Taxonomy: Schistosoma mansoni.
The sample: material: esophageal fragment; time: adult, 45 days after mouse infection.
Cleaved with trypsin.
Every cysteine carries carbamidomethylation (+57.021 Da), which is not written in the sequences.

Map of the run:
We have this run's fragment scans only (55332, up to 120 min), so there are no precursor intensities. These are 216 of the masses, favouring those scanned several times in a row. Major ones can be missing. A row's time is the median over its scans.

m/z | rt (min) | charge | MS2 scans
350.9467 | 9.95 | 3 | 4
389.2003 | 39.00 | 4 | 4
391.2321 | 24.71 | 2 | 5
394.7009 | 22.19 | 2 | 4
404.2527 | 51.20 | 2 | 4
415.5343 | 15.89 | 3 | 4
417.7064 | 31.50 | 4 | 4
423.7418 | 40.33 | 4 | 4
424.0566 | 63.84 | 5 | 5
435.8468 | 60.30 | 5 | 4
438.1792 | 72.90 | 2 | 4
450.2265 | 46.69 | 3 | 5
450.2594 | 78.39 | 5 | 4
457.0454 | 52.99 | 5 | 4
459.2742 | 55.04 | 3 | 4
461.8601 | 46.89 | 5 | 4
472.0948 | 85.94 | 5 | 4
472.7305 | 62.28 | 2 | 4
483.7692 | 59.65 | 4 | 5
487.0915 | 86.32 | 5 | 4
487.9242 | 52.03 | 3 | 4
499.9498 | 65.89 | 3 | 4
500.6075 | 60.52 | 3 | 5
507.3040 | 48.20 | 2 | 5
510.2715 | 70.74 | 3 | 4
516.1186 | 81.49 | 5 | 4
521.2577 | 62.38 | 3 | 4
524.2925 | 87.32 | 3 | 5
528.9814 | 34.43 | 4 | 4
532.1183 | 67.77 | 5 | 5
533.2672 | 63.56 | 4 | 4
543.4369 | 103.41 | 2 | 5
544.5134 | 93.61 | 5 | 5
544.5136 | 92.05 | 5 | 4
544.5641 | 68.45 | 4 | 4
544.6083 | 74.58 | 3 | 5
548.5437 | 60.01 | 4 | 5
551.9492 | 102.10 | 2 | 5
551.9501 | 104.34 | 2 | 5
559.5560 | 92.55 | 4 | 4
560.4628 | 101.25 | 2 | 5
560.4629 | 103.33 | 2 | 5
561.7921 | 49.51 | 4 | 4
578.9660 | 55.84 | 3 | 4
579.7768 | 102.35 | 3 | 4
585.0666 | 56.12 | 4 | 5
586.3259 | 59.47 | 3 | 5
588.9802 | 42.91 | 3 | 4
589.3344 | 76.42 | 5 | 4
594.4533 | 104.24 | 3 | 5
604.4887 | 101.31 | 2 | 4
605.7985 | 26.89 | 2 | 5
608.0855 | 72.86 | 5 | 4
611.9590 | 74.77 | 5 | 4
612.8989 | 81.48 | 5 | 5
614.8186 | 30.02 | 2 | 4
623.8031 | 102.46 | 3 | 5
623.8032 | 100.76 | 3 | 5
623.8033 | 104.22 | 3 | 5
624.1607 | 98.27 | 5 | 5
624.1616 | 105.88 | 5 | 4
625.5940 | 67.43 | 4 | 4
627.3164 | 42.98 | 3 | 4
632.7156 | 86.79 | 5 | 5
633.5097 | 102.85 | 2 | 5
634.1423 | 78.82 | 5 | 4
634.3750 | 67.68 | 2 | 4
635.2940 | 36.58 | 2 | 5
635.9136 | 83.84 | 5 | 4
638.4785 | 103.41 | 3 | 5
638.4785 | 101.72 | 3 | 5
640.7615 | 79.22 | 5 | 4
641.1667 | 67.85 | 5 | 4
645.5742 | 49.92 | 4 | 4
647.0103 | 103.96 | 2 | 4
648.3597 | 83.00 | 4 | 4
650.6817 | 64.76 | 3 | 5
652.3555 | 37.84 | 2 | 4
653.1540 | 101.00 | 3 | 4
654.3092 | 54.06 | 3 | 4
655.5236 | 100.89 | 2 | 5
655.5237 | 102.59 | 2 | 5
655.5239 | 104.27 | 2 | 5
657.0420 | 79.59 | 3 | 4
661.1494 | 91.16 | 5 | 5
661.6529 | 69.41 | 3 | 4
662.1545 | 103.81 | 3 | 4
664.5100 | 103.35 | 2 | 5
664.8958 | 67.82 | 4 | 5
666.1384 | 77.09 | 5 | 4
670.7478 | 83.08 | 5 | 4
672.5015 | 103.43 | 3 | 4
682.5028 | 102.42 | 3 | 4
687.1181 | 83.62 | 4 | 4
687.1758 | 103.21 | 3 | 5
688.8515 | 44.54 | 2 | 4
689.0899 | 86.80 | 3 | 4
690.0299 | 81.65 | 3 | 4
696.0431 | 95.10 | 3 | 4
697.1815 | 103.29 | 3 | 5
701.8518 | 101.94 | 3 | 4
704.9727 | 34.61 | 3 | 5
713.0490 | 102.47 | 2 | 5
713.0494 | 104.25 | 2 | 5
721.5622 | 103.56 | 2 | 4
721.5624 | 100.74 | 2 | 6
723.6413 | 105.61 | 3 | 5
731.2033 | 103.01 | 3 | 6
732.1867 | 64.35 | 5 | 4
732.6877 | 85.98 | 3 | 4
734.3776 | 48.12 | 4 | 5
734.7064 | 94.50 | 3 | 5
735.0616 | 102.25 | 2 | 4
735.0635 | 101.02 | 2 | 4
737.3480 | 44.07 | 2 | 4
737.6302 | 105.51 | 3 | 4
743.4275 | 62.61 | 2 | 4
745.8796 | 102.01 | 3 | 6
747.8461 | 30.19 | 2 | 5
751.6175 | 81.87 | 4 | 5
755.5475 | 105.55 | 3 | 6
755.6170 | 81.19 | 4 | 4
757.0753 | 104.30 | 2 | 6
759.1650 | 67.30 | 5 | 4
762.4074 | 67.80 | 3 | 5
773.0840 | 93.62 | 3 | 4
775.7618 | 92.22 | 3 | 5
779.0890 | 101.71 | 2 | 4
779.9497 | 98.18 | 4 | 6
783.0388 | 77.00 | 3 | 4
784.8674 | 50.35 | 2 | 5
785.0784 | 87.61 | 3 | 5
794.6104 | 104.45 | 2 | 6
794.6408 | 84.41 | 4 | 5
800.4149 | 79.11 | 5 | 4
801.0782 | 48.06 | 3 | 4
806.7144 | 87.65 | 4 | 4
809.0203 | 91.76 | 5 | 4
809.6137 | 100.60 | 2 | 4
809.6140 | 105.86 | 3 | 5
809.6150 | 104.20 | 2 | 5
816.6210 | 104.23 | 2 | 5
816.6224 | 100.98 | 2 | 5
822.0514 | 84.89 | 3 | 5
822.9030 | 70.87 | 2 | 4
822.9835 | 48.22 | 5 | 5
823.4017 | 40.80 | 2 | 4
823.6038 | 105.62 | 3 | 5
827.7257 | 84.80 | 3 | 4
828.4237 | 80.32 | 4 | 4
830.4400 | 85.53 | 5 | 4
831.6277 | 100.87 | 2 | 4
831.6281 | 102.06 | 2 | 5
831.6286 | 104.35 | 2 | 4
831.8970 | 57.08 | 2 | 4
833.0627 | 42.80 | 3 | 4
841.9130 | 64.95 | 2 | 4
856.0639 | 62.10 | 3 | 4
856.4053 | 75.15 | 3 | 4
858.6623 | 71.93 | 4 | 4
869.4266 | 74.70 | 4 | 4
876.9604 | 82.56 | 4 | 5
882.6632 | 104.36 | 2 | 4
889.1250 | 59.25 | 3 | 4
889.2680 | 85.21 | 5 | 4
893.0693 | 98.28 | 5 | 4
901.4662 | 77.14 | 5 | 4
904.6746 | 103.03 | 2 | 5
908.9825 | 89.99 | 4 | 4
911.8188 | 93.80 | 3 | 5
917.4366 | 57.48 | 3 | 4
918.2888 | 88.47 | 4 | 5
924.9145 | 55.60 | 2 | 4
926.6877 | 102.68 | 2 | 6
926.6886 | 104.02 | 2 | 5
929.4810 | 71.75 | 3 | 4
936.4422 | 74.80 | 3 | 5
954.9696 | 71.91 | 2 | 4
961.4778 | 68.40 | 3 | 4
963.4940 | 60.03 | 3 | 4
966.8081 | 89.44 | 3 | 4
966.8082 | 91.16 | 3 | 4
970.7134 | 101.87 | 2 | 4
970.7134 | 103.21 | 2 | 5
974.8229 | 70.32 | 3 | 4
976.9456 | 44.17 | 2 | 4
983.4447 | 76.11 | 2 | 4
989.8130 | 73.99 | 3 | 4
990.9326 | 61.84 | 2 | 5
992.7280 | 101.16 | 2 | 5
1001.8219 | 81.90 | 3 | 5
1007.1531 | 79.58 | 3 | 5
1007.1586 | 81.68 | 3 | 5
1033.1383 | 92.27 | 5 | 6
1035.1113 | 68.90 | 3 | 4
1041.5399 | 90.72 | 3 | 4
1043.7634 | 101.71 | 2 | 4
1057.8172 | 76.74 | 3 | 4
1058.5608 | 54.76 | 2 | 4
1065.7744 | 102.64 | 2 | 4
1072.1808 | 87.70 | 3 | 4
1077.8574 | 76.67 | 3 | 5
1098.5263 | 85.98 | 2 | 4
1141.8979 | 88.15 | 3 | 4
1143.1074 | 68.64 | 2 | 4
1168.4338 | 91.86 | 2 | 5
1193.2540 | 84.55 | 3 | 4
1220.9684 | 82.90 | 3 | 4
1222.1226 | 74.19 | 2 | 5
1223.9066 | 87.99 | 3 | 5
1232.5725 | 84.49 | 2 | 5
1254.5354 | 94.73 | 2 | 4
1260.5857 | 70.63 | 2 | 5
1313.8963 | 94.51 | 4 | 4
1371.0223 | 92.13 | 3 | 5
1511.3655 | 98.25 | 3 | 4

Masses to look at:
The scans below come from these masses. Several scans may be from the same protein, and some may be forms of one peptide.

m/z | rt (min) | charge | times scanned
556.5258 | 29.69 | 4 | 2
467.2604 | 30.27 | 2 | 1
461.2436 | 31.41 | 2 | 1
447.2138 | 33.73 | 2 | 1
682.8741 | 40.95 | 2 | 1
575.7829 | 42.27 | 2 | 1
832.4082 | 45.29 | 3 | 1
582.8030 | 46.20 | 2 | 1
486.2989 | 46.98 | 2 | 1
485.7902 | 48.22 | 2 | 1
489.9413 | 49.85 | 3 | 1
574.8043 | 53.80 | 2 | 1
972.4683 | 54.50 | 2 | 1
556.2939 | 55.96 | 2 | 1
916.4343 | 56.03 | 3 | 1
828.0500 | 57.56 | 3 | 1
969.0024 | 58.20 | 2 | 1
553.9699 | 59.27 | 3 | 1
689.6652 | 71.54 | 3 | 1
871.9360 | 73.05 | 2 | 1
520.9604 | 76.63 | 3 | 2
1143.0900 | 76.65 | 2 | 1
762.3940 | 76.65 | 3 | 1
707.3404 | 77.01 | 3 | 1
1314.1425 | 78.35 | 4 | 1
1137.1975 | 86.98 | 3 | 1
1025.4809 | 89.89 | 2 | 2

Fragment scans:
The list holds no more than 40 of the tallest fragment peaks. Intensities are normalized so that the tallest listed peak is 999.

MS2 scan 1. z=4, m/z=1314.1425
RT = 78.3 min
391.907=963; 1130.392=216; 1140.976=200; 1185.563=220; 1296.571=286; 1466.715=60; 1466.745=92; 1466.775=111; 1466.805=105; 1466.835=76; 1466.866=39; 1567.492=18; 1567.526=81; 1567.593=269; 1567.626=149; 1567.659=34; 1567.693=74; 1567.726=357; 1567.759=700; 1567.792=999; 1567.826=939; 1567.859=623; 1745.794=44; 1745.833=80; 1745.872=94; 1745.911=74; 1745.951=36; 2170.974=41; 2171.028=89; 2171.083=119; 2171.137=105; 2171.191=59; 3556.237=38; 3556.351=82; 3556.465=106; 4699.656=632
Best candidate: no peptide assigned

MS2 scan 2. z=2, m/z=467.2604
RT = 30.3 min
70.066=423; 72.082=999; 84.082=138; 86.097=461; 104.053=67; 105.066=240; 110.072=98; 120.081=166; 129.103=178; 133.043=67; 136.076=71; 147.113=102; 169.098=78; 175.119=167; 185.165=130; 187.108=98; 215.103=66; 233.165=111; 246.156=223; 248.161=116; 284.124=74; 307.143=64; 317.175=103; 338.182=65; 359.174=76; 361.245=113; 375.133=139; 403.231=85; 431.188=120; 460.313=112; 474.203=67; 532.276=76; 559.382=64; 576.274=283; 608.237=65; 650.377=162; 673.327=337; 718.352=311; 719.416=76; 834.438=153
Best candidate: VDCVVITK, fairly high
Protein: Cell polarity protein (A0A5K4ELY6)
Fragment matches:
70.066=423 ?; 72.082=999 immonium V; 84.082=138 immonium K-NH3; 86.097=461 immonium L/I; 104.053=67 ?; 105.066=240 ?; 110.072=98 ?; 120.081=166 ?; 129.103=178 y1-H2O; 133.043=67 immonium C(cam); 136.076=71 ?; 147.113=102 y1; 169.098=78 ?; 175.119=167 ?; 185.165=130 ?; 187.108=98 a2; 215.103=66 b2; 233.165=111 ?; 246.156=223 ?; 248.161=116 y2; 284.124=74 ?; 307.143=64 ?; 317.175=103 ?; 338.182=65 ?; 359.174=76 internal CVV; 361.245=113 y3; 375.133=139 b3; 403.231=85 ?; 431.188=120 ?; 460.313=112 y4; 474.203=67 b4; 532.276=76 ?; 559.382=64 y5; 576.274=283 ?; 608.237=65 ?; 650.377=162 ?; 673.327=337 ?; 718.352=311 ?; 719.416=76 y6; 834.438=153 y7

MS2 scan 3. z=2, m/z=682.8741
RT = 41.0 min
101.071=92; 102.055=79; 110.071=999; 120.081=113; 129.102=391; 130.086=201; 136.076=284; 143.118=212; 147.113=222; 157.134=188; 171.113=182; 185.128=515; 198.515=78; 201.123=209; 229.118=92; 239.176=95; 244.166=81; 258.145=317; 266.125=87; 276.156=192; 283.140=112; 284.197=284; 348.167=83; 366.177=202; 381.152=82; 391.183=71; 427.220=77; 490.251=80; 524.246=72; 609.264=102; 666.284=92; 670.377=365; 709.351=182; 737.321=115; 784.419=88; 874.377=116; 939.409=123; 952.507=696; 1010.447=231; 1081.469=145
Best candidate: IAVEPANPSELPK, high
Protein: 116 kDa U5 small nuclear ribonucleoprotein component (A0A3Q0KJE0)
Fragment matches:
101.071=92 ?; 102.055=79 immonium E; 110.071=999 ?; 120.081=113 ?; 129.102=391 y1-H2O; 130.086=201 y1-NH3; 136.076=284 ?; 143.118=212 ?; 147.113=222 y1; 157.134=188 a2; 171.113=182 ?; 185.128=515 b2; 198.515=78 ?; 201.123=209 ?; 229.118=92 ?; 239.176=95 ?; 244.166=81 y2; 258.145=317 ?; 266.125=87 ?; 276.156=192 ?; 283.140=112 internal PAN; 284.197=284 b3; 348.167=83 ?; 366.177=202 ?; 381.152=82 ?; 391.183=71 ?; 427.220=77 internal PSEL; 490.251=80 ?; 524.246=72 ?; 609.264=102 ?; 666.284=92 ?; 670.377=365 y6; 709.351=182 ?; 737.321=115 ?; 784.419=88 y7; 874.377=116 ?; 939.409=123 ?; 952.507=696 y9; 1010.447=231 ?; 1081.469=145 ?

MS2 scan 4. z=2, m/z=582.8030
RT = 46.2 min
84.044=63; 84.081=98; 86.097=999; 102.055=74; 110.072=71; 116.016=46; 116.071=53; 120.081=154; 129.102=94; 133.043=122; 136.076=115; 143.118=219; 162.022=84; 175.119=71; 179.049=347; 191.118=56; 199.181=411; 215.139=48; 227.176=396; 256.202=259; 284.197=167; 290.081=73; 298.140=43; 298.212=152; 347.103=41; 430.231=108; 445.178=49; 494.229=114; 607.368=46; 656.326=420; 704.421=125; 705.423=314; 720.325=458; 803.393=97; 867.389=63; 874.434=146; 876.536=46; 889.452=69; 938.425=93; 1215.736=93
Best candidate: LLAFPEAM[Oxidation]EK, high
Protein: ATPase ASNA1 homolog (A0A3Q0KVB9)
Fragment matches:
84.044=63 immonium E-H2O; 84.081=98 immonium K-NH3; 86.097=999 immonium L/I; 102.055=74 immonium E; 110.072=71 ?; 116.016=46 ?; 116.071=53 ?; 120.081=154 immonium F; 129.102=94 y1-H2O; 133.043=122 ?; 136.076=115 ?; 143.118=219 ?; 162.022=84 ?; 175.119=71 ?; 179.049=347 ?; 191.118=56 ?; 199.181=411 a2; 215.139=48 ?; 227.176=396 b2; 256.202=259 ?; 284.197=167 ?; 290.081=73 ?; 298.140=43 internal PEA; 298.212=152 b3; 347.103=41 ?; 430.231=108 y4-CH4SO; 445.178=49 internal PEAM[Oxidation]; 494.229=114 y4; 607.368=46 ?; 656.326=420 y6-CH4SO; 704.421=125 ?; 705.423=314 ?; 720.325=458 y6; 803.393=97 y7-CH4SO; 867.389=63 y7; 874.434=146 y8-CH4SO; 876.536=46 ?; 889.452=69 b8; 938.425=93 y8; 1215.736=93 ?

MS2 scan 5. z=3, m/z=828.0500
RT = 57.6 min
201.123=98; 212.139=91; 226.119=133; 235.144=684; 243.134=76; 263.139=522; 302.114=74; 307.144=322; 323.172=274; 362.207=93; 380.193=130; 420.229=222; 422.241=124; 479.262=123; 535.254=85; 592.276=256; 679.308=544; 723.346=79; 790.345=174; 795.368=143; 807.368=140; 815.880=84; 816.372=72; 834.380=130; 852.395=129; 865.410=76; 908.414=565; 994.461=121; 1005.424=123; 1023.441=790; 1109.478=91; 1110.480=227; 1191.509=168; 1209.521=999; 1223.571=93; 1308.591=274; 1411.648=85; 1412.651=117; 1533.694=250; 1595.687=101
Best candidate: YVVTGSGMGPPQVWDTQSGDLCK, high
Protein: Cell polarity protein (A0A5K4ELY6)
Fragment matches:
201.123=98 internal VT; 212.139=91 ?; 226.119=133 internal PQ; 235.144=684 a2; 243.134=76 ?; 263.139=522 b2; 302.114=74 internal WD; 307.144=322 y2; 323.172=274 internal PPQ; 362.207=93 b3; 380.193=130 internal GPPQ; 420.229=222 y3; 422.241=124 internal PPQV; 479.262=123 ?; 535.254=85 y4; 592.276=256 y5; 679.308=544 y6; 723.346=79 internal PPQVWD; 790.345=174 y7-NH3; 795.368=143 b8; 807.368=140 y7; 815.880=84 y14^2+; 816.372=72 ?; 834.380=130 b9-H2O; 852.395=129 b9; 865.410=76 ?; 908.414=565 y8; 994.461=121 ?; 1005.424=123 y9-H2O; 1023.441=790 y9; 1109.478=91 ?; 1110.480=227 ?; 1191.509=168 y10-H2O; 1209.521=999 y10; 1223.571=93 ?; 1308.591=274 y11; 1411.648=85 ?; 1412.651=117 ?; 1533.694=250 y13; 1595.687=101 ?

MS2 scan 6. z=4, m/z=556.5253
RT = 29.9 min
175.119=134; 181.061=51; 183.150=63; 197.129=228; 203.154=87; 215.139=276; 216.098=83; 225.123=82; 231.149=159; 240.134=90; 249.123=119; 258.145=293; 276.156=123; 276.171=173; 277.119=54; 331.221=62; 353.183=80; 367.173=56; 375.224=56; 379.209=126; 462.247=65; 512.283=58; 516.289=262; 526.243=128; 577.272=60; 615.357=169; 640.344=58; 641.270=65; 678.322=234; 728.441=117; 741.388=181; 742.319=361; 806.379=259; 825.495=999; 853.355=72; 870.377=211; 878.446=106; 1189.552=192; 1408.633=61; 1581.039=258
Best candidate: no confident match
A peptide near this m/z would explain some peaks: EIQTDM[Oxidation]GFR/2 at m/z 556.76, with y1 175.119, y3 379.209, y4 526.243, y5 641.270, y6 742.319, y7 870.377

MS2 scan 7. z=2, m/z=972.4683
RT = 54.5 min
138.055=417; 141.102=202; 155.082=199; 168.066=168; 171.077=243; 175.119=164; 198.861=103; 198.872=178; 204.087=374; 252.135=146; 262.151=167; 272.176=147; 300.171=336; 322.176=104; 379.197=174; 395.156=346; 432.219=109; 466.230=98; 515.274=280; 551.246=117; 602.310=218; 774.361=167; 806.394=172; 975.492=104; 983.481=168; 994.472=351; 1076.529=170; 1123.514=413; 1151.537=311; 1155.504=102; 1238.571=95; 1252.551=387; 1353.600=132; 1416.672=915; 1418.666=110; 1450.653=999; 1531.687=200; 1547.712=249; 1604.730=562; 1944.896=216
Best candidate: EPIGPPTEESTGFSPGWR, fairly high
Protein: Putative lupus la ribonucleoprotein (G4VS24)
Fragment matches:
138.055=417 ?; 141.102=202 ?; 155.082=199 internal GP; 168.066=168 ?; 171.077=243 ?; 175.119=164 y1; 198.861=103 ?; 198.872=178 ?; 204.087=374 ?; 252.135=146 internal GPP; 262.151=167 ?; 272.176=147 ?; 300.171=336 ?; 322.176=104 b3-H2O; 379.197=174 b4-H2O; 395.156=346 ?; 432.219=109 ?; 466.230=98 ?; 515.274=280 y4; 551.246=117 ?; 602.310=218 y5; 774.361=167 y14^2+; 806.394=172 y7; 975.492=104 ?; 983.481=168 ?; 994.472=351 y9; 1076.529=170 ?; 1123.514=413 y10; 1151.537=311 ?; 1155.504=102 ?; 1238.571=95 ?; 1252.551=387 y11; 1353.600=132 y12; 1416.672=915 ?; 1418.666=110 ?; 1450.653=999 y13; 1531.687=200 ?; 1547.712=249 y14; 1604.730=562 y15; 1944.896=216 ?

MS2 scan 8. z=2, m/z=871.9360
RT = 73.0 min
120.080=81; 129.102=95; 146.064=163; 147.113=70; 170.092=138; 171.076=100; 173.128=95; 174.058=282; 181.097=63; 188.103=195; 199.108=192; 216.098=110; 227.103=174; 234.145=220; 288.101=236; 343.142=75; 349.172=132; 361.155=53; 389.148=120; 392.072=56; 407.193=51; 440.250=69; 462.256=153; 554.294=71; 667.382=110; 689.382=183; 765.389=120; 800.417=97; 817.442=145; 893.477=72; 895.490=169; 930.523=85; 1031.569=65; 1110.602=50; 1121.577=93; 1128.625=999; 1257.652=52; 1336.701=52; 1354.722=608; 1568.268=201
Best candidate: [Acetyl]-MNTPEPTIQNILDSK, high
Protein: ATPase ASNA1 homolog (A0A3Q0KVB9)
Fragment matches:
120.080=81 ?; 129.102=95 y1-H2O; 146.064=163 a1; 147.113=70 y1; 170.092=138 ?; 171.076=100 ?; 173.128=95 ?; 174.058=282 b1; 181.097=63 internal TP-H2O; 188.103=195 internal NT-CO; 199.108=192 internal TP; 216.098=110 internal NT; 227.103=174 internal PE; 234.145=220 y2; 288.101=236 b2; 343.142=75 ?; 349.172=132 y3; 361.155=53 a3; 389.148=120 b3; 392.072=56 ?; 407.193=51 ?; 440.250=69 internal PTIQ; 462.256=153 y4; 554.294=71 internal PTIQN; 667.382=110 ?; 689.382=183 y6; 765.389=120 ?; 800.417=97 y7-NH3; 817.442=145 y7; 893.477=72 ?; 895.490=169 ?; 930.523=85 y8; 1031.569=65 y9; 1110.602=50 ?; 1121.577=93 ?; 1128.625=999 y10; 1257.652=52 ?; 1336.701=52 y12-H2O; 1354.722=608 y12; 1568.268=201 ?

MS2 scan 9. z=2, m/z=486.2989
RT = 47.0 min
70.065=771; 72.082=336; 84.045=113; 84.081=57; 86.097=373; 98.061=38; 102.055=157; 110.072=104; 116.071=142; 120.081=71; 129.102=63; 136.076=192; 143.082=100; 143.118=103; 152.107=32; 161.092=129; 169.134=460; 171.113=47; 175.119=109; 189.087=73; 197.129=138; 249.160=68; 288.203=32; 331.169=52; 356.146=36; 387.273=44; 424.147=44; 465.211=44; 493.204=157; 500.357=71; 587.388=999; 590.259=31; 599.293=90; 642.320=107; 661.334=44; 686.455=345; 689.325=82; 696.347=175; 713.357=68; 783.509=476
Best candidate: STPVSLVLR, high
Protein: 116 kDa U5 small nuclear ribonucleoprotein component (A0A3Q0KJE0)
Fragment matches:
70.065=771 immonium P; 72.082=336 immonium V; 84.045=113 ?; 84.081=57 ?; 86.097=373 immonium L/I; 98.061=38 ?; 102.055=157 ?; 110.072=104 ?; 116.071=142 ?; 120.081=71 ?; 129.102=63 ?; 136.076=192 ?; 143.082=100 ?; 143.118=103 ?; 152.107=32 ?; 161.092=129 a2; 169.134=460 internal PV-CO; 171.113=47 ?; 175.119=109 y1; 189.087=73 b2; 197.129=138 internal PV; 249.160=68 ?; 288.203=32 y2; 331.169=52 ?; 356.146=36 ?; 387.273=44 y3; 424.147=44 ?; 465.211=44 ?; 493.204=157 ?; 500.357=71 y4; 587.388=999 y5; 590.259=31 ?; 599.293=90 ?; 642.320=107 ?; 661.334=44 ?; 686.455=345 y6; 689.325=82 ?; 696.347=175 ?; 713.357=68 ?; 783.509=476 y7

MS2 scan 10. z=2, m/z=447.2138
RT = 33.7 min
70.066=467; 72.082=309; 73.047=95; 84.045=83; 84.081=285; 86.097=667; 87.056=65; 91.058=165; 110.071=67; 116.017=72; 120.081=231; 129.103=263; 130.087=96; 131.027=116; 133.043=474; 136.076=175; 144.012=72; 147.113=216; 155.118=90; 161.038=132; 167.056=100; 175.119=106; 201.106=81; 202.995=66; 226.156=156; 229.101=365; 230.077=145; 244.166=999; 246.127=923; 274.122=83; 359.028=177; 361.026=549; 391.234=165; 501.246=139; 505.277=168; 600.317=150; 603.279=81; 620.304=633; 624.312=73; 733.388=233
Best candidate: CLDNFPK, high
Protein: Glutathione S-transferase class-mu 26 kDa isozyme (A0A5K4F8U1)
Fragment matches:
70.066=467 immonium P; 72.082=309 ?; 73.047=95 ?; 84.045=83 ?; 84.081=285 immonium K-NH3; 86.097=667 immonium L/I; 87.056=65 immonium N; 91.058=165 ?; 110.071=67 ?; 116.017=72 ?; 120.081=231 immonium F; 129.103=263 y1-H2O; 130.087=96 y1-NH3; 131.027=116 ?; 133.043=474 a1; 136.076=175 ?; 144.012=72 ?; 147.113=216 y1; 155.118=90 ?; 161.038=132 ?; 167.056=100 ?; 175.119=106 ?; 201.106=81 ?; 202.995=66 ?; 226.156=156 y2-H2O; 229.101=365 ?; 230.077=145 internal DN; 244.166=999 y2; 246.127=923 a2; 274.122=83 b2; 359.028=177 ?; 361.026=549 ?; 391.234=165 y3; 501.246=139 ?; 505.277=168 y4; 600.317=150 ?; 603.279=81 y5-NH3; 620.304=633 y5; 624.312=73 ?; 733.388=233 y6

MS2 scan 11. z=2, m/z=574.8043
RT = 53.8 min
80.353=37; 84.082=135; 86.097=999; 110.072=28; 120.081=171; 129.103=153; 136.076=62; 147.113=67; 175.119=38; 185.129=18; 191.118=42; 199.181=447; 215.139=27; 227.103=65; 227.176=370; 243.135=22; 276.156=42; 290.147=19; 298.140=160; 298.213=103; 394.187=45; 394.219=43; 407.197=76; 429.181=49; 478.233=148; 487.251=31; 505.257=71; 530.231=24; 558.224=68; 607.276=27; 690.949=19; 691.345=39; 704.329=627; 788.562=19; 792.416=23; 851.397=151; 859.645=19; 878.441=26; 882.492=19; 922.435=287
Relative to scan 4, this peptide measures about 16.00 Da lighter. The peaks in common include that scan's b2 and b3. Moved by the same mass: that scan's y4 to 478.233, y6 to 704.329, y7 to 851.397, y8 to 922.435.
Best candidate: LLAFPEAMEK, high
Protein: ATPase ASNA1 homolog (A0A3Q0KVB9)
Fragment matches:
80.353=37 ?; 84.082=135 immonium K-NH3; 86.097=999 immonium L/I; 110.072=28 ?; 120.081=171 immonium F; 129.103=153 y1-H2O; 136.076=62 ?; 147.113=67 y1; 175.119=38 ?; 185.129=18 internal LA; 191.118=42 ?; 199.181=447 a2; 215.139=27 ?; 227.103=65 internal PE; 227.176=370 b2; 243.135=22 ?; 276.156=42 y2; 290.147=19 ?; 298.140=160 internal PEA; 298.213=103 b3; 394.187=45 ?; 394.219=43 ?; 407.197=76 y3; 429.181=49 internal PEAM; 478.233=148 y4; 487.251=31 ?; 505.257=71 ?; 530.231=24 ?; 558.224=68 internal PEAME; 607.276=27 y5; 690.949=19 ?; 691.345=39 ?; 704.329=627 y6; 788.562=19 ?; 792.416=23 ?; 851.397=151 y7; 859.645=19 ?; 878.441=26 ?; 882.492=19 ?; 922.435=287 y8

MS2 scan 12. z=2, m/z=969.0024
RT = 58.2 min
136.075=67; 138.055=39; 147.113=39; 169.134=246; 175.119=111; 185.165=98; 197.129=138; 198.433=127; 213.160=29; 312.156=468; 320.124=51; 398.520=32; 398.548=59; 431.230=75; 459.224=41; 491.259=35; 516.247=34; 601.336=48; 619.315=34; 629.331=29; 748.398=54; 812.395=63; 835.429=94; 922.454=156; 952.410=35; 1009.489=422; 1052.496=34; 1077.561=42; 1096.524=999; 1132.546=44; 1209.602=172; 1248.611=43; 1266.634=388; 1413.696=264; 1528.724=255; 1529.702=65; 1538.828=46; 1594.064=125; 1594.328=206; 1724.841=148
Best candidate: IVPVDFGLSSSSSGLTSQR, high
Protein: non-specific serine/threonine protein kinase (A0A5K4EZE5)
Fragment matches:
136.075=67 ?; 138.055=39 ?; 147.113=39 ?; 169.134=246 internal VP-CO; 175.119=111 y1; 185.165=98 a2; 197.129=138 internal VP; 198.433=127 ?; 213.160=29 b2; 312.156=468 internal PVD; 320.124=51 internal DFG; 398.520=32 ?; 398.548=59 ?; 431.230=75 ?; 459.224=41 internal PVDF; 491.259=35 y4; 516.247=34 internal PVDFG; 601.336=48 ?; 619.315=34 ?; 629.331=29 internal PVDFGL; 748.398=54 y7; 812.395=63 ?; 835.429=94 y8; 922.454=156 y9; 952.410=35 ?; 1009.489=422 y10; 1052.496=34 ?; 1077.561=42 ?; 1096.524=999 y11; 1132.546=44 ?; 1209.602=172 y12; 1248.611=43 y13-H2O; 1266.634=388 y13; 1413.696=264 y14; 1528.724=255 y15; 1529.702=65 ?; 1538.828=46 ?; 1594.064=125 ?; 1594.328=206 ?; 1724.841=148 y17

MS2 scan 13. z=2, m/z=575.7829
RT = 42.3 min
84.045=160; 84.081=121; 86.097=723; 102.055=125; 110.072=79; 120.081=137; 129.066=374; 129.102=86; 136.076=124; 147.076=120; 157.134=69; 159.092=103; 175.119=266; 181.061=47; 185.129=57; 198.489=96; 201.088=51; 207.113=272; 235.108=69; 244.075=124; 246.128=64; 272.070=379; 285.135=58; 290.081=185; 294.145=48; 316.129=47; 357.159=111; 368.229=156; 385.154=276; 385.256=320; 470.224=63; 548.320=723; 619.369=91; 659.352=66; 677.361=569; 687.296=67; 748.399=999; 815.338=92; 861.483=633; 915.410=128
Best candidate: ECLAEYPLR, high
Protein: PH domain-containing protein (G4VRK9)
Fragment matches:
84.045=160 immonium E-H2O; 84.081=121 ?; 86.097=723 immonium L/I; 102.055=125 a1; 110.072=79 ?; 120.081=137 ?; 129.066=374 ?; 129.102=86 ?; 136.076=124 immonium Y; 147.076=120 ?; 157.134=69 internal LA-CO; 159.092=103 ?; 175.119=266 y1; 181.061=47 ?; 185.129=57 internal LA; 198.489=96 ?; 201.088=51 internal AE; 207.113=272 ?; 235.108=69 ?; 244.075=124 ?; 246.128=64 ?; 272.070=379 b2-H2O; 285.135=58 ?; 290.081=185 b2; 294.145=48 ?; 316.129=47 ?; 357.159=111 ?; 368.229=156 y3-NH3; 385.154=276 b3-H2O; 385.256=320 y3; 470.224=63 ?; 548.320=723 y4; 619.369=91 ?; 659.352=66 y5-H2O; 677.361=569 y5; 687.296=67 ?; 748.399=999 y6; 815.338=92 ?; 861.483=633 y7; 915.410=128 ?

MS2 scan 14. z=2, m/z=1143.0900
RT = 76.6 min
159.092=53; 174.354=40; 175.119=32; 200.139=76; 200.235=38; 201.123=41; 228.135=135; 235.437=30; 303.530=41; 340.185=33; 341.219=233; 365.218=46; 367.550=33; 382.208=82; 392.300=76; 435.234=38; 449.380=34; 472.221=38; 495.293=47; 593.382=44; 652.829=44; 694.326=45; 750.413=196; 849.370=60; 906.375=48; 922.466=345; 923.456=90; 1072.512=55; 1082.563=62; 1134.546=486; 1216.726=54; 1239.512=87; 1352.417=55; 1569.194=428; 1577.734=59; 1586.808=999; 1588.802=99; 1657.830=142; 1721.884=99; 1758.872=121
Best candidate: NLLWTAPELLPDGDTTIYPR, high
Protein: Guanylate cyclase (A0A3Q0KNJ8)
Fragment matches:
159.092=53 immonium W; 174.354=40 ?; 175.119=32 y1; 200.139=76 a2; 200.235=38 ?; 201.123=41 ?; 228.135=135 b2; 235.437=30 ?; 303.530=41 ?; 340.185=33 internal PEL; 341.219=233 b3; 365.218=46 ?; 367.550=33 ?; 382.208=82 ?; 392.300=76 ?; 435.234=38 y3; 449.380=34 ?; 472.221=38 ?; 495.293=47 ?; 593.382=44 ?; 652.829=44 ?; 694.326=45 ?; 750.413=196 y6; 849.370=60 ?; 906.375=48 ?; 922.466=345 y8; 923.456=90 ?; 1072.512=55 ?; 1082.563=62 ?; 1134.546=486 y10; 1216.726=54 ?; 1239.512=87 ?; 1352.417=55 ?; 1569.194=428 ?; 1577.734=59 ?; 1586.808=999 y14; 1588.802=99 ?; 1657.830=142 y15; 1721.884=99 ?; 1758.872=121 y16

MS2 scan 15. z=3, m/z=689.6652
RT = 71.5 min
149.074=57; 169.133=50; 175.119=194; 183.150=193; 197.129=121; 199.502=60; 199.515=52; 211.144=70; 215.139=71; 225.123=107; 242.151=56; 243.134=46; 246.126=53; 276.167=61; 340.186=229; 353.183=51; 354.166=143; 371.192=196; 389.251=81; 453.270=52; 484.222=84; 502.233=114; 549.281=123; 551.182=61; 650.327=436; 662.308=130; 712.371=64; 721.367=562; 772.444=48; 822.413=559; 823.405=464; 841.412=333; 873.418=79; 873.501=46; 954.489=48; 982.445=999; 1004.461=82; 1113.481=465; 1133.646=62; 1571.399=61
Best candidate: QLEMPIEIMCTATCITR, high
Protein: Cell polarity protein (A0A5K4ELY6)
Fragment matches:
149.074=57 ?; 169.133=50 ?; 175.119=194 y1; 183.150=193 internal PI-CO; 197.129=121 internal IT-H2O; 199.502=60 ?; 199.515=52 ?; 211.144=70 internal PI; 215.139=71 internal IT; 225.123=107 b2-NH3; 242.151=56 b2; 243.134=46 internal LE; 246.126=53 ?; 276.167=61 y2; 340.186=229 internal PIE; 353.183=51 b3-H2O; 354.166=143 b3-NH3; 371.192=196 b3; 389.251=81 y3; 453.270=52 internal PIEI; 484.222=84 b4-H2O; 502.233=114 b4; 549.281=123 y4; 551.182=61 ?; 650.327=436 y5; 662.308=130 ?; 712.371=64 b6; 721.367=562 y6; 772.444=48 ?; 822.413=559 y7; 823.405=464 b7-H2O; 841.412=333 b7; 873.418=79 ?; 873.501=46 ?; 954.489=48 b8; 982.445=999 y8; 1004.461=82 ?; 1113.481=465 y9; 1133.646=62 ?; 1571.399=61 ?

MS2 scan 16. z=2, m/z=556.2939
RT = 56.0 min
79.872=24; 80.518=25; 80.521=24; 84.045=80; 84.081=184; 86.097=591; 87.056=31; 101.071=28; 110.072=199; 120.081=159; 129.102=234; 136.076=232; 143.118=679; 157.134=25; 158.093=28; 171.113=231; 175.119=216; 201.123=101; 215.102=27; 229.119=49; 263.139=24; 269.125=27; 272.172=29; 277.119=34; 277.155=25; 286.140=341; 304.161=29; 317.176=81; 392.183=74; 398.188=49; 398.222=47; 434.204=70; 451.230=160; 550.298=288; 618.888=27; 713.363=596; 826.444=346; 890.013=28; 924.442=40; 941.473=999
Best candidate: AVDLYVFER, high
Protein: non-specific serine/threonine protein kinase (A0A5K4EZE5)
Fragment matches:
79.872=24 ?; 80.518=25 ?; 80.521=24 ?; 84.045=80 immonium E-H2O; 84.081=184 ?; 86.097=591 immonium L/I; 87.056=31 ?; 101.071=28 ?; 110.072=199 ?; 120.081=159 immonium F; 129.102=234 ?; 136.076=232 immonium Y; 143.118=679 a2; 157.134=25 ?; 158.093=28 y1-NH3; 171.113=231 b2; 175.119=216 y1; 201.123=101 internal DL-CO; 215.102=27 internal VD; 229.119=49 internal DL; 263.139=24 internal YV; 269.125=27 ?; 272.172=29 ?; 277.119=34 internal FE; 277.155=25 internal LY; 286.140=341 b3; 304.161=29 y2; 317.176=81 ?; 392.183=74 internal DLY; 398.188=49 ?; 398.222=47 ?; 434.204=70 y3-NH3; 451.230=160 y3; 550.298=288 y4; 618.888=27 ?; 713.363=596 y5; 826.444=346 y6; 890.013=28 ?; 924.442=40 y7-NH3; 941.473=999 y7

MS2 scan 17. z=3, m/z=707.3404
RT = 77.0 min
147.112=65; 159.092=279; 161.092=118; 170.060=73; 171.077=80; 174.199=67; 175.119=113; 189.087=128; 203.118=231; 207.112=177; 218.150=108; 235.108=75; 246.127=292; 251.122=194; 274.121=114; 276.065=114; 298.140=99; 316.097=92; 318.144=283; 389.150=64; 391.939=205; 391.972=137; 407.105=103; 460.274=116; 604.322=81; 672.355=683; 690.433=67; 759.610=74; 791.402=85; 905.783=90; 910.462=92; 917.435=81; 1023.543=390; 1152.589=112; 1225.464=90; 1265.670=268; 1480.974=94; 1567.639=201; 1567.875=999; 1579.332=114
Best candidate: TSFMDCLIELTHPDIEAK, high
Protein: 116 kDa U5 small nuclear ribonucleoprotein component (A0A3Q0KJE0)
Fragment matches:
147.112=65 y1; 159.092=279 ?; 161.092=118 a2; 170.060=73 ?; 171.077=80 b2-H2O; 174.199=67 ?; 175.119=113 ?; 189.087=128 b2; 203.118=231 ?; 207.112=177 ?; 218.150=108 y2; 235.108=75 ?; 246.127=292 ?; 251.122=194 ?; 274.121=114 ?; 276.065=114 ?; 298.140=99 ?; 316.097=92 ?; 318.144=283 b3-H2O; 389.150=64 internal DCL; 391.939=205 ?; 391.972=137 ?; 407.105=103 internal MDC; 460.274=116 y4; 604.322=81 ?; 672.355=683 y6; 690.433=67 ?; 759.610=74 ?; 791.402=85 y7-H2O; 905.783=90 ?; 910.462=92 y8; 917.435=81 ?; 1023.543=390 y9; 1152.589=112 y10; 1225.464=90 ?; 1265.670=268 y11; 1480.974=94 ?; 1567.639=201 ?; 1567.875=999 ?; 1579.332=114 ?

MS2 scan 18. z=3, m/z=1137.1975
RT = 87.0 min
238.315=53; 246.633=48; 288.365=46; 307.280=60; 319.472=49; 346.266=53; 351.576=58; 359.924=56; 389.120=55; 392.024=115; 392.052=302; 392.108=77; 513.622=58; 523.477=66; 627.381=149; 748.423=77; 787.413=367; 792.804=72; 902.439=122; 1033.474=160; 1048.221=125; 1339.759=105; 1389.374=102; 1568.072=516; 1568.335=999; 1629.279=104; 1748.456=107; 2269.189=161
Best candidate: FAYTEASIPTTTYDPEFLTDLMDCPELIR, low
Protein: 116 kDa U5 small nuclear ribonucleoprotein component (A0A3Q0KJE0), if the peptide is right
Fragment matches:
238.315=53 ?; 246.633=48 ?; 288.365=46 ?; 307.280=60 ?; 319.472=49 ?; 346.266=53 ?; 351.576=58 ?; 359.924=56 ?; 389.120=55 ?; 392.024=115 ?; 392.052=302 ?; 392.108=77 ?; 513.622=58 ?; 523.477=66 ?; 627.381=149 y5; 748.423=77 ?; 787.413=367 y6; 792.804=72 ?; 902.439=122 y7; 1033.474=160 y8; 1048.221=125 ?; 1339.759=105 ?; 1389.374=102 ?; 1568.072=516 ?; 1568.335=999 ?; 1629.279=104 ?; 1748.456=107 ?; 2269.189=161 ?

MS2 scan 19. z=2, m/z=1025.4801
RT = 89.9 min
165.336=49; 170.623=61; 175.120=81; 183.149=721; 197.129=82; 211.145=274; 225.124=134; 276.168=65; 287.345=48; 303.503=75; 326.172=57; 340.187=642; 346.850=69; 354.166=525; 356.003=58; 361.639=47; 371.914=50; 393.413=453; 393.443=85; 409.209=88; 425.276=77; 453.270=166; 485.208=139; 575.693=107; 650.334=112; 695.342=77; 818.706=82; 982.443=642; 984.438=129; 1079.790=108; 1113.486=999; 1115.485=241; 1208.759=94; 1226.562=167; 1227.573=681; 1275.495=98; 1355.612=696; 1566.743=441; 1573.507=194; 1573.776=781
Compared with scan 15, this peptide measures about 17.03 Da lighter. Recurring here: that scan's y1, y2, y5, y8 and y9. Moved by the same mass: that scan's b2 to 225.124, b3 to 354.166, b4 to 485.208, b6 to 695.342.
Best candidate: [Gln->pyro-Glu]-QLEMPIEIMCTATCITR, high
Protein: Cell polarity protein (A0A5K4ELY6)
Fragment matches:
165.336=49 ?; 170.623=61 ?; 175.120=81 y1; 183.149=721 ?; 197.129=82 a2; 211.145=274 ?; 225.124=134 b2; 276.168=65 y2; 287.345=48 ?; 303.503=75 ?; 326.172=57 a3; 340.187=642 internal PIE; 346.850=69 ?; 354.166=525 b3; 356.003=58 ?; 361.639=47 ?; 371.914=50 ?; 393.413=453 ?; 393.443=85 ?; 409.209=88 ?; 425.276=77 ?; 453.270=166 internal PIEI; 485.208=139 b4; 575.693=107 ?; 650.334=112 y5; 695.342=77 b6; 818.706=82 ?; 982.443=642 y8; 984.438=129 ?; 1079.790=108 ?; 1113.486=999 y9; 1115.485=241 ?; 1208.759=94 ?; 1226.562=167 y10; 1227.573=681 ?; 1275.495=98 ?; 1355.612=696 y11; 1566.743=441 ?; 1573.507=194 ?; 1573.776=781 ?

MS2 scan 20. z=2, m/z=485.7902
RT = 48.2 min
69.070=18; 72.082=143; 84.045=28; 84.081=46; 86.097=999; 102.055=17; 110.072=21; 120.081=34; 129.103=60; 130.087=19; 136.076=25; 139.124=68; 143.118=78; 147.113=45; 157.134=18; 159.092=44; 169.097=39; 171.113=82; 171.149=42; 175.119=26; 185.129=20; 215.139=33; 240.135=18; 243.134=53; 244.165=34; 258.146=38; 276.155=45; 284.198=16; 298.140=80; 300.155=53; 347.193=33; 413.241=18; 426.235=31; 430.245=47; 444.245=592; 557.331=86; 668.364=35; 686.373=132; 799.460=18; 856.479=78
Best candidate: VVQITWPK, fairly high
Protein: 116 kDa U5 small nuclear ribonucleoprotein component (A0A3Q0KJE0)
Fragment matches:
69.070=18 ?; 72.082=143 immonium V; 84.045=28 immonium Q-NH3; 84.081=46 immonium K-NH3; 86.097=999 immonium L/I; 102.055=17 ?; 110.072=21 ?; 120.081=34 ?; 129.103=60 y1-H2O; 130.087=19 y1-NH3; 136.076=25 ?; 139.124=68 ?; 143.118=78 ?; 147.113=45 y1; 157.134=18 ?; 159.092=44 immonium W; 169.097=39 ?; 171.113=82 ?; 171.149=42 a2; 175.119=26 ?; 185.129=20 ?; 215.139=33 internal IT; 240.135=18 ?; 243.134=53 ?; 244.165=34 y2; 258.146=38 ?; 276.155=45 ?; 284.198=16 ?; 298.140=80 ?; 300.155=53 ?; 347.193=33 ?; 413.241=18 ?; 426.235=31 ?; 430.245=47 y3; 444.245=592 ?; 557.331=86 ?; 668.364=35 ?; 686.373=132 ?; 799.460=18 ?; 856.479=78 ?

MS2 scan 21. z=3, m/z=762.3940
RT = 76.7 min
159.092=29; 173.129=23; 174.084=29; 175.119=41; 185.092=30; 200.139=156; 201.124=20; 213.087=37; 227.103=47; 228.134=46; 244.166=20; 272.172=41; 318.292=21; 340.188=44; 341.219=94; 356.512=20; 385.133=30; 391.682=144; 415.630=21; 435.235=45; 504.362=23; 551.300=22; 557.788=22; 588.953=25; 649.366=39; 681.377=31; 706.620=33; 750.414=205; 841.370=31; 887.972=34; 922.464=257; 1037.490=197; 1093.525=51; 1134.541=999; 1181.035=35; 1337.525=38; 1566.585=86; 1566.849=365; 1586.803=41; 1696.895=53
Same neutral mass as scan 14, at another charge and at about the same time. The peaks in common include scan 14's b2, b3, y1, y3, y6, y8, y10 and y14.
Best candidate: NLLWTAPELLPDGDTTIYPR, fairly high
Protein: Guanylate cyclase (A0A3Q0KNJ8)
Fragment matches:
159.092=29 immonium W; 173.129=23 ?; 174.084=29 ?; 175.119=41 y1; 185.092=30 internal PD-CO; 200.139=156 a2; 201.124=20 ?; 213.087=37 internal PD; 227.103=47 internal PE; 228.134=46 b2; 244.166=20 ?; 272.172=41 y2; 318.292=21 ?; 340.188=44 internal PEL; 341.219=94 b3; 356.512=20 ?; 385.133=30 internal PDGD; 391.682=144 ?; 415.630=21 ?; 435.235=45 y3; 504.362=23 ?; 551.300=22 ?; 557.788=22 ?; 588.953=25 ?; 649.366=39 y5; 681.377=31 b6-H2O; 706.620=33 ?; 750.414=205 y6; 841.370=31 ?; 887.972=34 ?; 922.464=257 y8; 1037.490=197 y9; 1093.525=51 ?; 1134.541=999 y10; 1181.035=35 ?; 1337.525=38 ?; 1566.585=86 ?; 1566.849=365 ?; 1586.803=41 y14; 1696.895=53 ?

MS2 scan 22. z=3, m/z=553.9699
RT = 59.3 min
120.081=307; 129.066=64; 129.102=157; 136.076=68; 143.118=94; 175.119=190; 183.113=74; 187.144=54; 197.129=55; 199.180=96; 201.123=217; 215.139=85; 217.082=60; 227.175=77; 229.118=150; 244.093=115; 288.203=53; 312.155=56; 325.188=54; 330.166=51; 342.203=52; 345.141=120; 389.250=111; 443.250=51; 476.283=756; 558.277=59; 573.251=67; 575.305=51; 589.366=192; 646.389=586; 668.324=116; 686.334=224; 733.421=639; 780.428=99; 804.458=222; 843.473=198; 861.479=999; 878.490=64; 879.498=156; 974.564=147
Best candidate: LDLTDQIGASGISTIR, high
Protein: Cell polarity protein (A0A5K4ELY6)
Fragment matches:
120.081=307 ?; 129.066=64 internal GA; 129.102=157 ?; 136.076=68 ?; 143.118=94 ?; 175.119=190 y1; 183.113=74 ?; 187.144=54 internal LT-CO; 197.129=55 internal LT-H2O; 199.180=96 ?; 201.123=217 a2; 215.139=85 internal LT; 217.082=60 internal TD; 227.175=77 ?; 229.118=150 b2; 244.093=115 internal DQ; 288.203=53 y2; 312.155=56 internal DLT-H2O; 325.188=54 ?; 330.166=51 internal DLT; 342.203=52 b3; 345.141=120 internal TDQ; 389.250=111 y3; 443.250=51 b4; 476.283=756 y4; 558.277=59 b5; 573.251=67 ?; 575.305=51 ?; 589.366=192 y5; 646.389=586 y6; 668.324=116 b6-H2O; 686.334=224 b6; 733.421=639 y7; 780.428=99 ?; 804.458=222 y8; 843.473=198 y9-H2O; 861.479=999 y9; 878.490=64 ?; 879.498=156 ?; 974.564=147 y10

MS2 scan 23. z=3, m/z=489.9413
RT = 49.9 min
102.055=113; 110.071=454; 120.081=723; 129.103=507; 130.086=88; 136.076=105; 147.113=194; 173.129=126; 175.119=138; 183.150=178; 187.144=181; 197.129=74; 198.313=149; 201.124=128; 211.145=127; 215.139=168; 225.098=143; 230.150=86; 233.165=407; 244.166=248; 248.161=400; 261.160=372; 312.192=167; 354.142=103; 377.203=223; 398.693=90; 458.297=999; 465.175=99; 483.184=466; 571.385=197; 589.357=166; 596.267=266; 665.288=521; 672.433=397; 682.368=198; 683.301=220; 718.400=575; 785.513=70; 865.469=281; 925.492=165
Best candidate: HSEELSLTLPITK, high
Protein: PH domain-containing protein (G4VRK9)
Fragment matches:
102.055=113 immonium E; 110.071=454 immonium H; 120.081=723 ?; 129.103=507 y1-H2O; 130.086=88 y1-NH3; 136.076=105 ?; 147.113=194 y1; 173.129=126 internal LS-CO; 175.119=138 ?; 183.150=178 internal LP-CO; 187.144=181 internal LT-CO; 197.129=74 internal LT-H2O; 198.313=149 ?; 201.124=128 internal LS; 211.145=127 internal LP; 215.139=168 internal LT; 225.098=143 b2; 230.150=86 y2-H2O; 233.165=407 ?; 244.166=248 ?; 248.161=400 y2; 261.160=372 ?; 312.192=167 internal TLP; 354.142=103 b3; 377.203=223 ?; 398.693=90 b7^2+; 458.297=999 y4; 465.175=99 b4-H2O; 483.184=466 b4; 571.385=197 y5; 589.357=166 ?; 596.267=266 b5; 665.288=521 b6-H2O; 672.433=397 y6; 682.368=198 ?; 683.301=220 b6; 718.400=575 ?; 785.513=70 y7; 865.469=281 ?; 925.492=165 ?

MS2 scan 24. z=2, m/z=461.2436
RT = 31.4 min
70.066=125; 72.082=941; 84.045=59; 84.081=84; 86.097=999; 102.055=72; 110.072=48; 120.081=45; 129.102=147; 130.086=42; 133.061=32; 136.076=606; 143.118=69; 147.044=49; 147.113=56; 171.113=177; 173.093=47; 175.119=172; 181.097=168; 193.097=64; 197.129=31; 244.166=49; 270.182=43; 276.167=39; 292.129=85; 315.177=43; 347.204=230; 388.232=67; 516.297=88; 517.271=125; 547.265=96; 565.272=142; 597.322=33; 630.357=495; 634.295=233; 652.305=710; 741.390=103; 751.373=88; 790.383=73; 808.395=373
Best candidate: YQLEVNR, fairly high
Protein: 116 kDa U5 small nuclear ribonucleoprotein component (A0A3Q0KJE0)
Fragment matches:
70.066=125 ?; 72.082=941 immonium V; 84.045=59 immonium E-H2O; 84.081=84 ?; 86.097=999 immonium L/I; 102.055=72 immonium E; 110.072=48 ?; 120.081=45 ?; 129.102=147 ?; 130.086=42 ?; 133.061=32 ?; 136.076=606 immonium Y; 143.118=69 ?; 147.044=49 ?; 147.113=56 ?; 171.113=177 ?; 173.093=47 ?; 175.119=172 y1; 181.097=168 ?; 193.097=64 ?; 197.129=31 ?; 244.166=49 ?; 270.182=43 ?; 276.167=39 ?; 292.129=85 b2; 315.177=43 ?; 347.204=230 ?; 388.232=67 y3; 516.297=88 ?; 517.271=125 y4; 547.265=96 ?; 565.272=142 ?; 597.322=33 ?; 630.357=495 y5; 634.295=233 ?; 652.305=710 ?; 741.390=103 y6-NH3; 751.373=88 ?; 790.383=73 ?; 808.395=373 ?

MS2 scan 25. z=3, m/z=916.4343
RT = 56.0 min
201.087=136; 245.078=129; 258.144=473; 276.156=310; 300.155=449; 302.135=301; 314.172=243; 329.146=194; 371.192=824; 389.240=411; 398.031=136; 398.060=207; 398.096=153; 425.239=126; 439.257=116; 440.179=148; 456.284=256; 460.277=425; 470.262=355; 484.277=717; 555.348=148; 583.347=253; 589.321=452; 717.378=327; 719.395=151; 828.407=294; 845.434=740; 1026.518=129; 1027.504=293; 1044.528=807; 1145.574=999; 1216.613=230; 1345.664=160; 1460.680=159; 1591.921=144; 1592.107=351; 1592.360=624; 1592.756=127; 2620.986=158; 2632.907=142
Best candidate: GIEALVSSADENTDEATQAQQEAIEK, high
Protein: Ubiquitin thioesterase (A0A3Q0KJM6)
Fragment matches:
201.087=136 internal EA; 245.078=129 internal DE; 258.144=473 y2-H2O; 276.156=310 y2; 300.155=449 b3; 302.135=301 internal EAT; 314.172=243 internal IEA; 329.146=194 internal QEA; 371.192=824 b4; 389.240=411 y3; 398.031=136 ?; 398.060=207 ?; 398.096=153 ?; 425.239=126 ?; 439.257=116 ?; 440.179=148 ?; 456.284=256 a5; 460.277=425 y4; 470.262=355 ?; 484.277=717 b5; 555.348=148 a6; 583.347=253 b6; 589.321=452 y5; 717.378=327 y6; 719.395=151 ?; 828.407=294 y7-NH3; 845.434=740 y7; 1026.518=129 y9-H2O; 1027.504=293 y9-NH3; 1044.528=807 y9; 1145.574=999 y10; 1216.613=230 y11; 1345.664=160 y12; 1460.680=159 y13; 1591.921=144 ?; 1592.107=351 ?; 1592.360=624 ?; 1592.756=127 ?; 2620.986=158 ?; 2632.907=142 ?

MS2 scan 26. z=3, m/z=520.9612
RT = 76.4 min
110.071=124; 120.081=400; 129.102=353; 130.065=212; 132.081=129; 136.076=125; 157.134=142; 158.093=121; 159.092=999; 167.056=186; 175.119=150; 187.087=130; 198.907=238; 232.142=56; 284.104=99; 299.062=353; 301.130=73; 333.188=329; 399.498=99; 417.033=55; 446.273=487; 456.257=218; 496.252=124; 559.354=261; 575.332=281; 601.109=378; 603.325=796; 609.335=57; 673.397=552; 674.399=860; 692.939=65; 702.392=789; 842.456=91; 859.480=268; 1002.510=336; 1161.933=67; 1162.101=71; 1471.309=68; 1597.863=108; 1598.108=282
Best candidate: RGELFVWNLLTGR, high
Protein: Cell polarity protein (A0A5K4ELY6)
Fragment matches:
110.071=124 ?; 120.081=400 immonium F; 129.102=353 ?; 130.065=212 ?; 132.081=129 ?; 136.076=125 ?; 157.134=142 ?; 158.093=121 y1-NH3; 159.092=999 immonium W; 167.056=186 ?; 175.119=150 y1; 187.087=130 ?; 198.907=238 ?; 232.142=56 y2; 284.104=99 ?; 299.062=353 ?; 301.130=73 internal WN; 333.188=329 y3; 399.498=99 ?; 417.033=55 ?; 446.273=487 y4; 456.257=218 b4; 496.252=124 ?; 559.354=261 y5; 575.332=281 a5; 601.109=378 ?; 603.325=796 b5; 609.335=57 ?; 673.397=552 y6; 674.399=860 a6; 692.939=65 ?; 702.392=789 b6; 842.456=91 y7-NH3; 859.480=268 y7; 1002.510=336 b8; 1161.933=67 ?; 1162.101=71 ?; 1471.309=68 ?; 1597.863=108 ?; 1598.108=282 ?

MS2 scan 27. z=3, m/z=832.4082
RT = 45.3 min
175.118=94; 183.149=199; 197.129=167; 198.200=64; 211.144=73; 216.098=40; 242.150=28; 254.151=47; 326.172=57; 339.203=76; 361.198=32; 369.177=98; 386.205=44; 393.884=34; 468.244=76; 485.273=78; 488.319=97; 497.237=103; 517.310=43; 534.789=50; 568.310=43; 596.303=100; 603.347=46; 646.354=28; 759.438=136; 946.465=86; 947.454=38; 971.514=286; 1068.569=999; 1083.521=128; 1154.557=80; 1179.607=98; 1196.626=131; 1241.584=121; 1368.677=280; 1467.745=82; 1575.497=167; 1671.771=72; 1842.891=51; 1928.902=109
Best candidate: IDPIQSAVNTSQSAHNNDDTLVR, fairly high
Protein: RabBD domain-containing protein (A0A3Q0KQC8)
Fragment matches:
175.118=94 y1; 183.149=199 ?; 197.129=167 ?; 198.200=64 ?; 211.144=73 ?; 216.098=40 ?; 242.150=28 ?; 254.151=47 ?; 326.172=57 b3; 339.203=76 ?; 361.198=32 ?; 369.177=98 ?; 386.205=44 ?; 393.884=34 ?; 468.244=76 ?; 485.273=78 ?; 488.319=97 y4; 497.237=103 ?; 517.310=43 ?; 534.789=50 ?; 568.310=43 ?; 596.303=100 ?; 603.347=46 y5; 646.354=28 ?; 759.438=136 ?; 946.465=86 y8; 947.454=38 ?; 971.514=286 ?; 1068.569=999 ?; 1083.521=128 y9; 1154.557=80 y10; 1179.607=98 ?; 1196.626=131 ?; 1241.584=121 y11; 1368.677=280 ?; 1467.745=82 ?; 1575.497=167 ?; 1671.771=72 y15; 1842.891=51 ?; 1928.902=109 y18
Further peaks fit a co-eluting peptide: VPVGDQPPDIETQIR/2 at m/z 832.44, with b2 197.129, b5 468.244, y4 517.310, b6 596.303, y5 646.354, y6 759.438, y8 971.514, y9 1068.569, y10 1196.626, y12 1368.677, y13 1467.745

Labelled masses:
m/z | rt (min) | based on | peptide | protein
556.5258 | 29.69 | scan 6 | not assigned | -
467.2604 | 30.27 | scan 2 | VDCVVITK | Cell polarity protein (A0A5K4ELY6)
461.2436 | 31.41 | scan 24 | YQLEVNR | 116 kDa U5 small nuclear ribonucleoprotein component (A0A3Q0KJE0)
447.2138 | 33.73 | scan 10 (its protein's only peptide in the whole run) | CLDNFPK | Glutathione S-transferase class-mu 26 kDa isozyme (A0A5K4F8U1) (rests on one peptide)
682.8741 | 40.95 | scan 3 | IAVEPANPSELPK | 116 kDa U5 small nuclear ribonucleoprotein component (A0A3Q0KJE0)
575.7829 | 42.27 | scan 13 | ECLAEYPLR | PH domain-containing protein (G4VRK9)
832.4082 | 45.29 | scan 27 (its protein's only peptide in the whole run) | IDPIQSAVNTSQSAHNNDDTLVR | RabBD domain-containing protein (A0A3Q0KQC8) (rests on one peptide)
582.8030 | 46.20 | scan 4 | LLAFPEAM[Oxidation]EK | ATPase ASNA1 homolog (A0A3Q0KVB9)
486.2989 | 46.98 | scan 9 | STPVSLVLR | 116 kDa U5 small nuclear ribonucleoprotein component (A0A3Q0KJE0)
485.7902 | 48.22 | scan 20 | VVQITWPK | 116 kDa U5 small nuclear ribonucleoprotein component (A0A3Q0KJE0)
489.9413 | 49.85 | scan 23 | HSEELSLTLPITK | PH domain-containing protein (G4VRK9)
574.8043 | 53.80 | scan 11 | LLAFPEAMEK | ATPase ASNA1 homolog (A0A3Q0KVB9)
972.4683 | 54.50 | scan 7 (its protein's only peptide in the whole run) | EPIGPPTEESTGFSPGWR | Putative lupus la ribonucleoprotein (G4VS24) (rests on one peptide)
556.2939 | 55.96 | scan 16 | AVDLYVFER | non-specific serine/threonine protein kinase (A0A5K4EZE5)
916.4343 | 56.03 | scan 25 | GIEALVSSADENTDEATQAQQEAIEK | Ubiquitin thioesterase (A0A3Q0KJM6)
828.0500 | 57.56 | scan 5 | YVVTGSGMGPPQVWDTQSGDLCK | Cell polarity protein (A0A5K4ELY6)
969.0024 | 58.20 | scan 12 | IVPVDFGLSSSSSGLTSQR | non-specific serine/threonine protein kinase (A0A5K4EZE5)
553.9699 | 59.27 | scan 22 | LDLTDQIGASGISTIR | Cell polarity protein (A0A5K4ELY6)
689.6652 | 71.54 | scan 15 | QLEMPIEIMCTATCITR | Cell polarity protein (A0A5K4ELY6)
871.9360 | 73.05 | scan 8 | [Acetyl]-MNTPEPTIQNILDSK | ATPase ASNA1 homolog (A0A3Q0KVB9)
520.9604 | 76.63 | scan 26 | RGELFVWNLLTGR | Cell polarity protein (A0A5K4ELY6)
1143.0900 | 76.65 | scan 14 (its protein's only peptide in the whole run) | NLLWTAPELLPDGDTTIYPR | Guanylate cyclase (A0A3Q0KNJ8) (rests on one peptide)
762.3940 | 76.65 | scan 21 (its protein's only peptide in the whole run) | NLLWTAPELLPDGDTTIYPR | Guanylate cyclase (A0A3Q0KNJ8) (rests on one peptide)
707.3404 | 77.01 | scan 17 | TSFMDCLIELTHPDIEAK | 116 kDa U5 small nuclear ribonucleoprotein component (A0A3Q0KJE0)
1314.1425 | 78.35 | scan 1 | not assigned | -
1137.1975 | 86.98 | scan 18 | FAYTEASIPTTTYDPEFLTDLMDCPELIR (uncertain) | 116 kDa U5 small nuclear ribonucleoprotein component (A0A3Q0KJE0), if the peptide is right
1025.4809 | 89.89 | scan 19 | [Gln->pyro-Glu]-QLEMPIEIMCTATCITR | Cell polarity protein (A0A5K4ELY6)

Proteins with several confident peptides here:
- Scans 2, 5, 15, 19, 22 and 26: 5 peptides of Cell polarity protein (A0A5K4ELY6). These scans cover residues 2262-2277, 2300-2307, 2311-2333, 2389-2405 and 2516-2528 of its 2704 residues.
- Scans 3, 9, 17, 20 and 24: 5 peptides of 116 kDa U5 small nuclear ribonucleoprotein component (A0A3Q0KJE0). These scans cover residues 146-163, 186-194, 548-554, 600-612 and 714-721 of its 982 residues. Scan 18 may belong here too.
- Scans 4, 8 and 11: 2 peptides of ATPase ASNA1 homolog (A0A3Q0KVB9). These scans cover residues 1-15 and 158-167 of its 342 residues.
- Scans 12 and 16: 2 peptides of non-specific serine/threonine protein kinase (A0A5K4EZE5). These scans cover residues 187-205 and 211-219 of its 309 residues.
- Scans 13 and 23: 2 peptides of PH domain-containing protein (G4VRK9). These scans cover residues 153-165 and 549-557 of its 854 residues.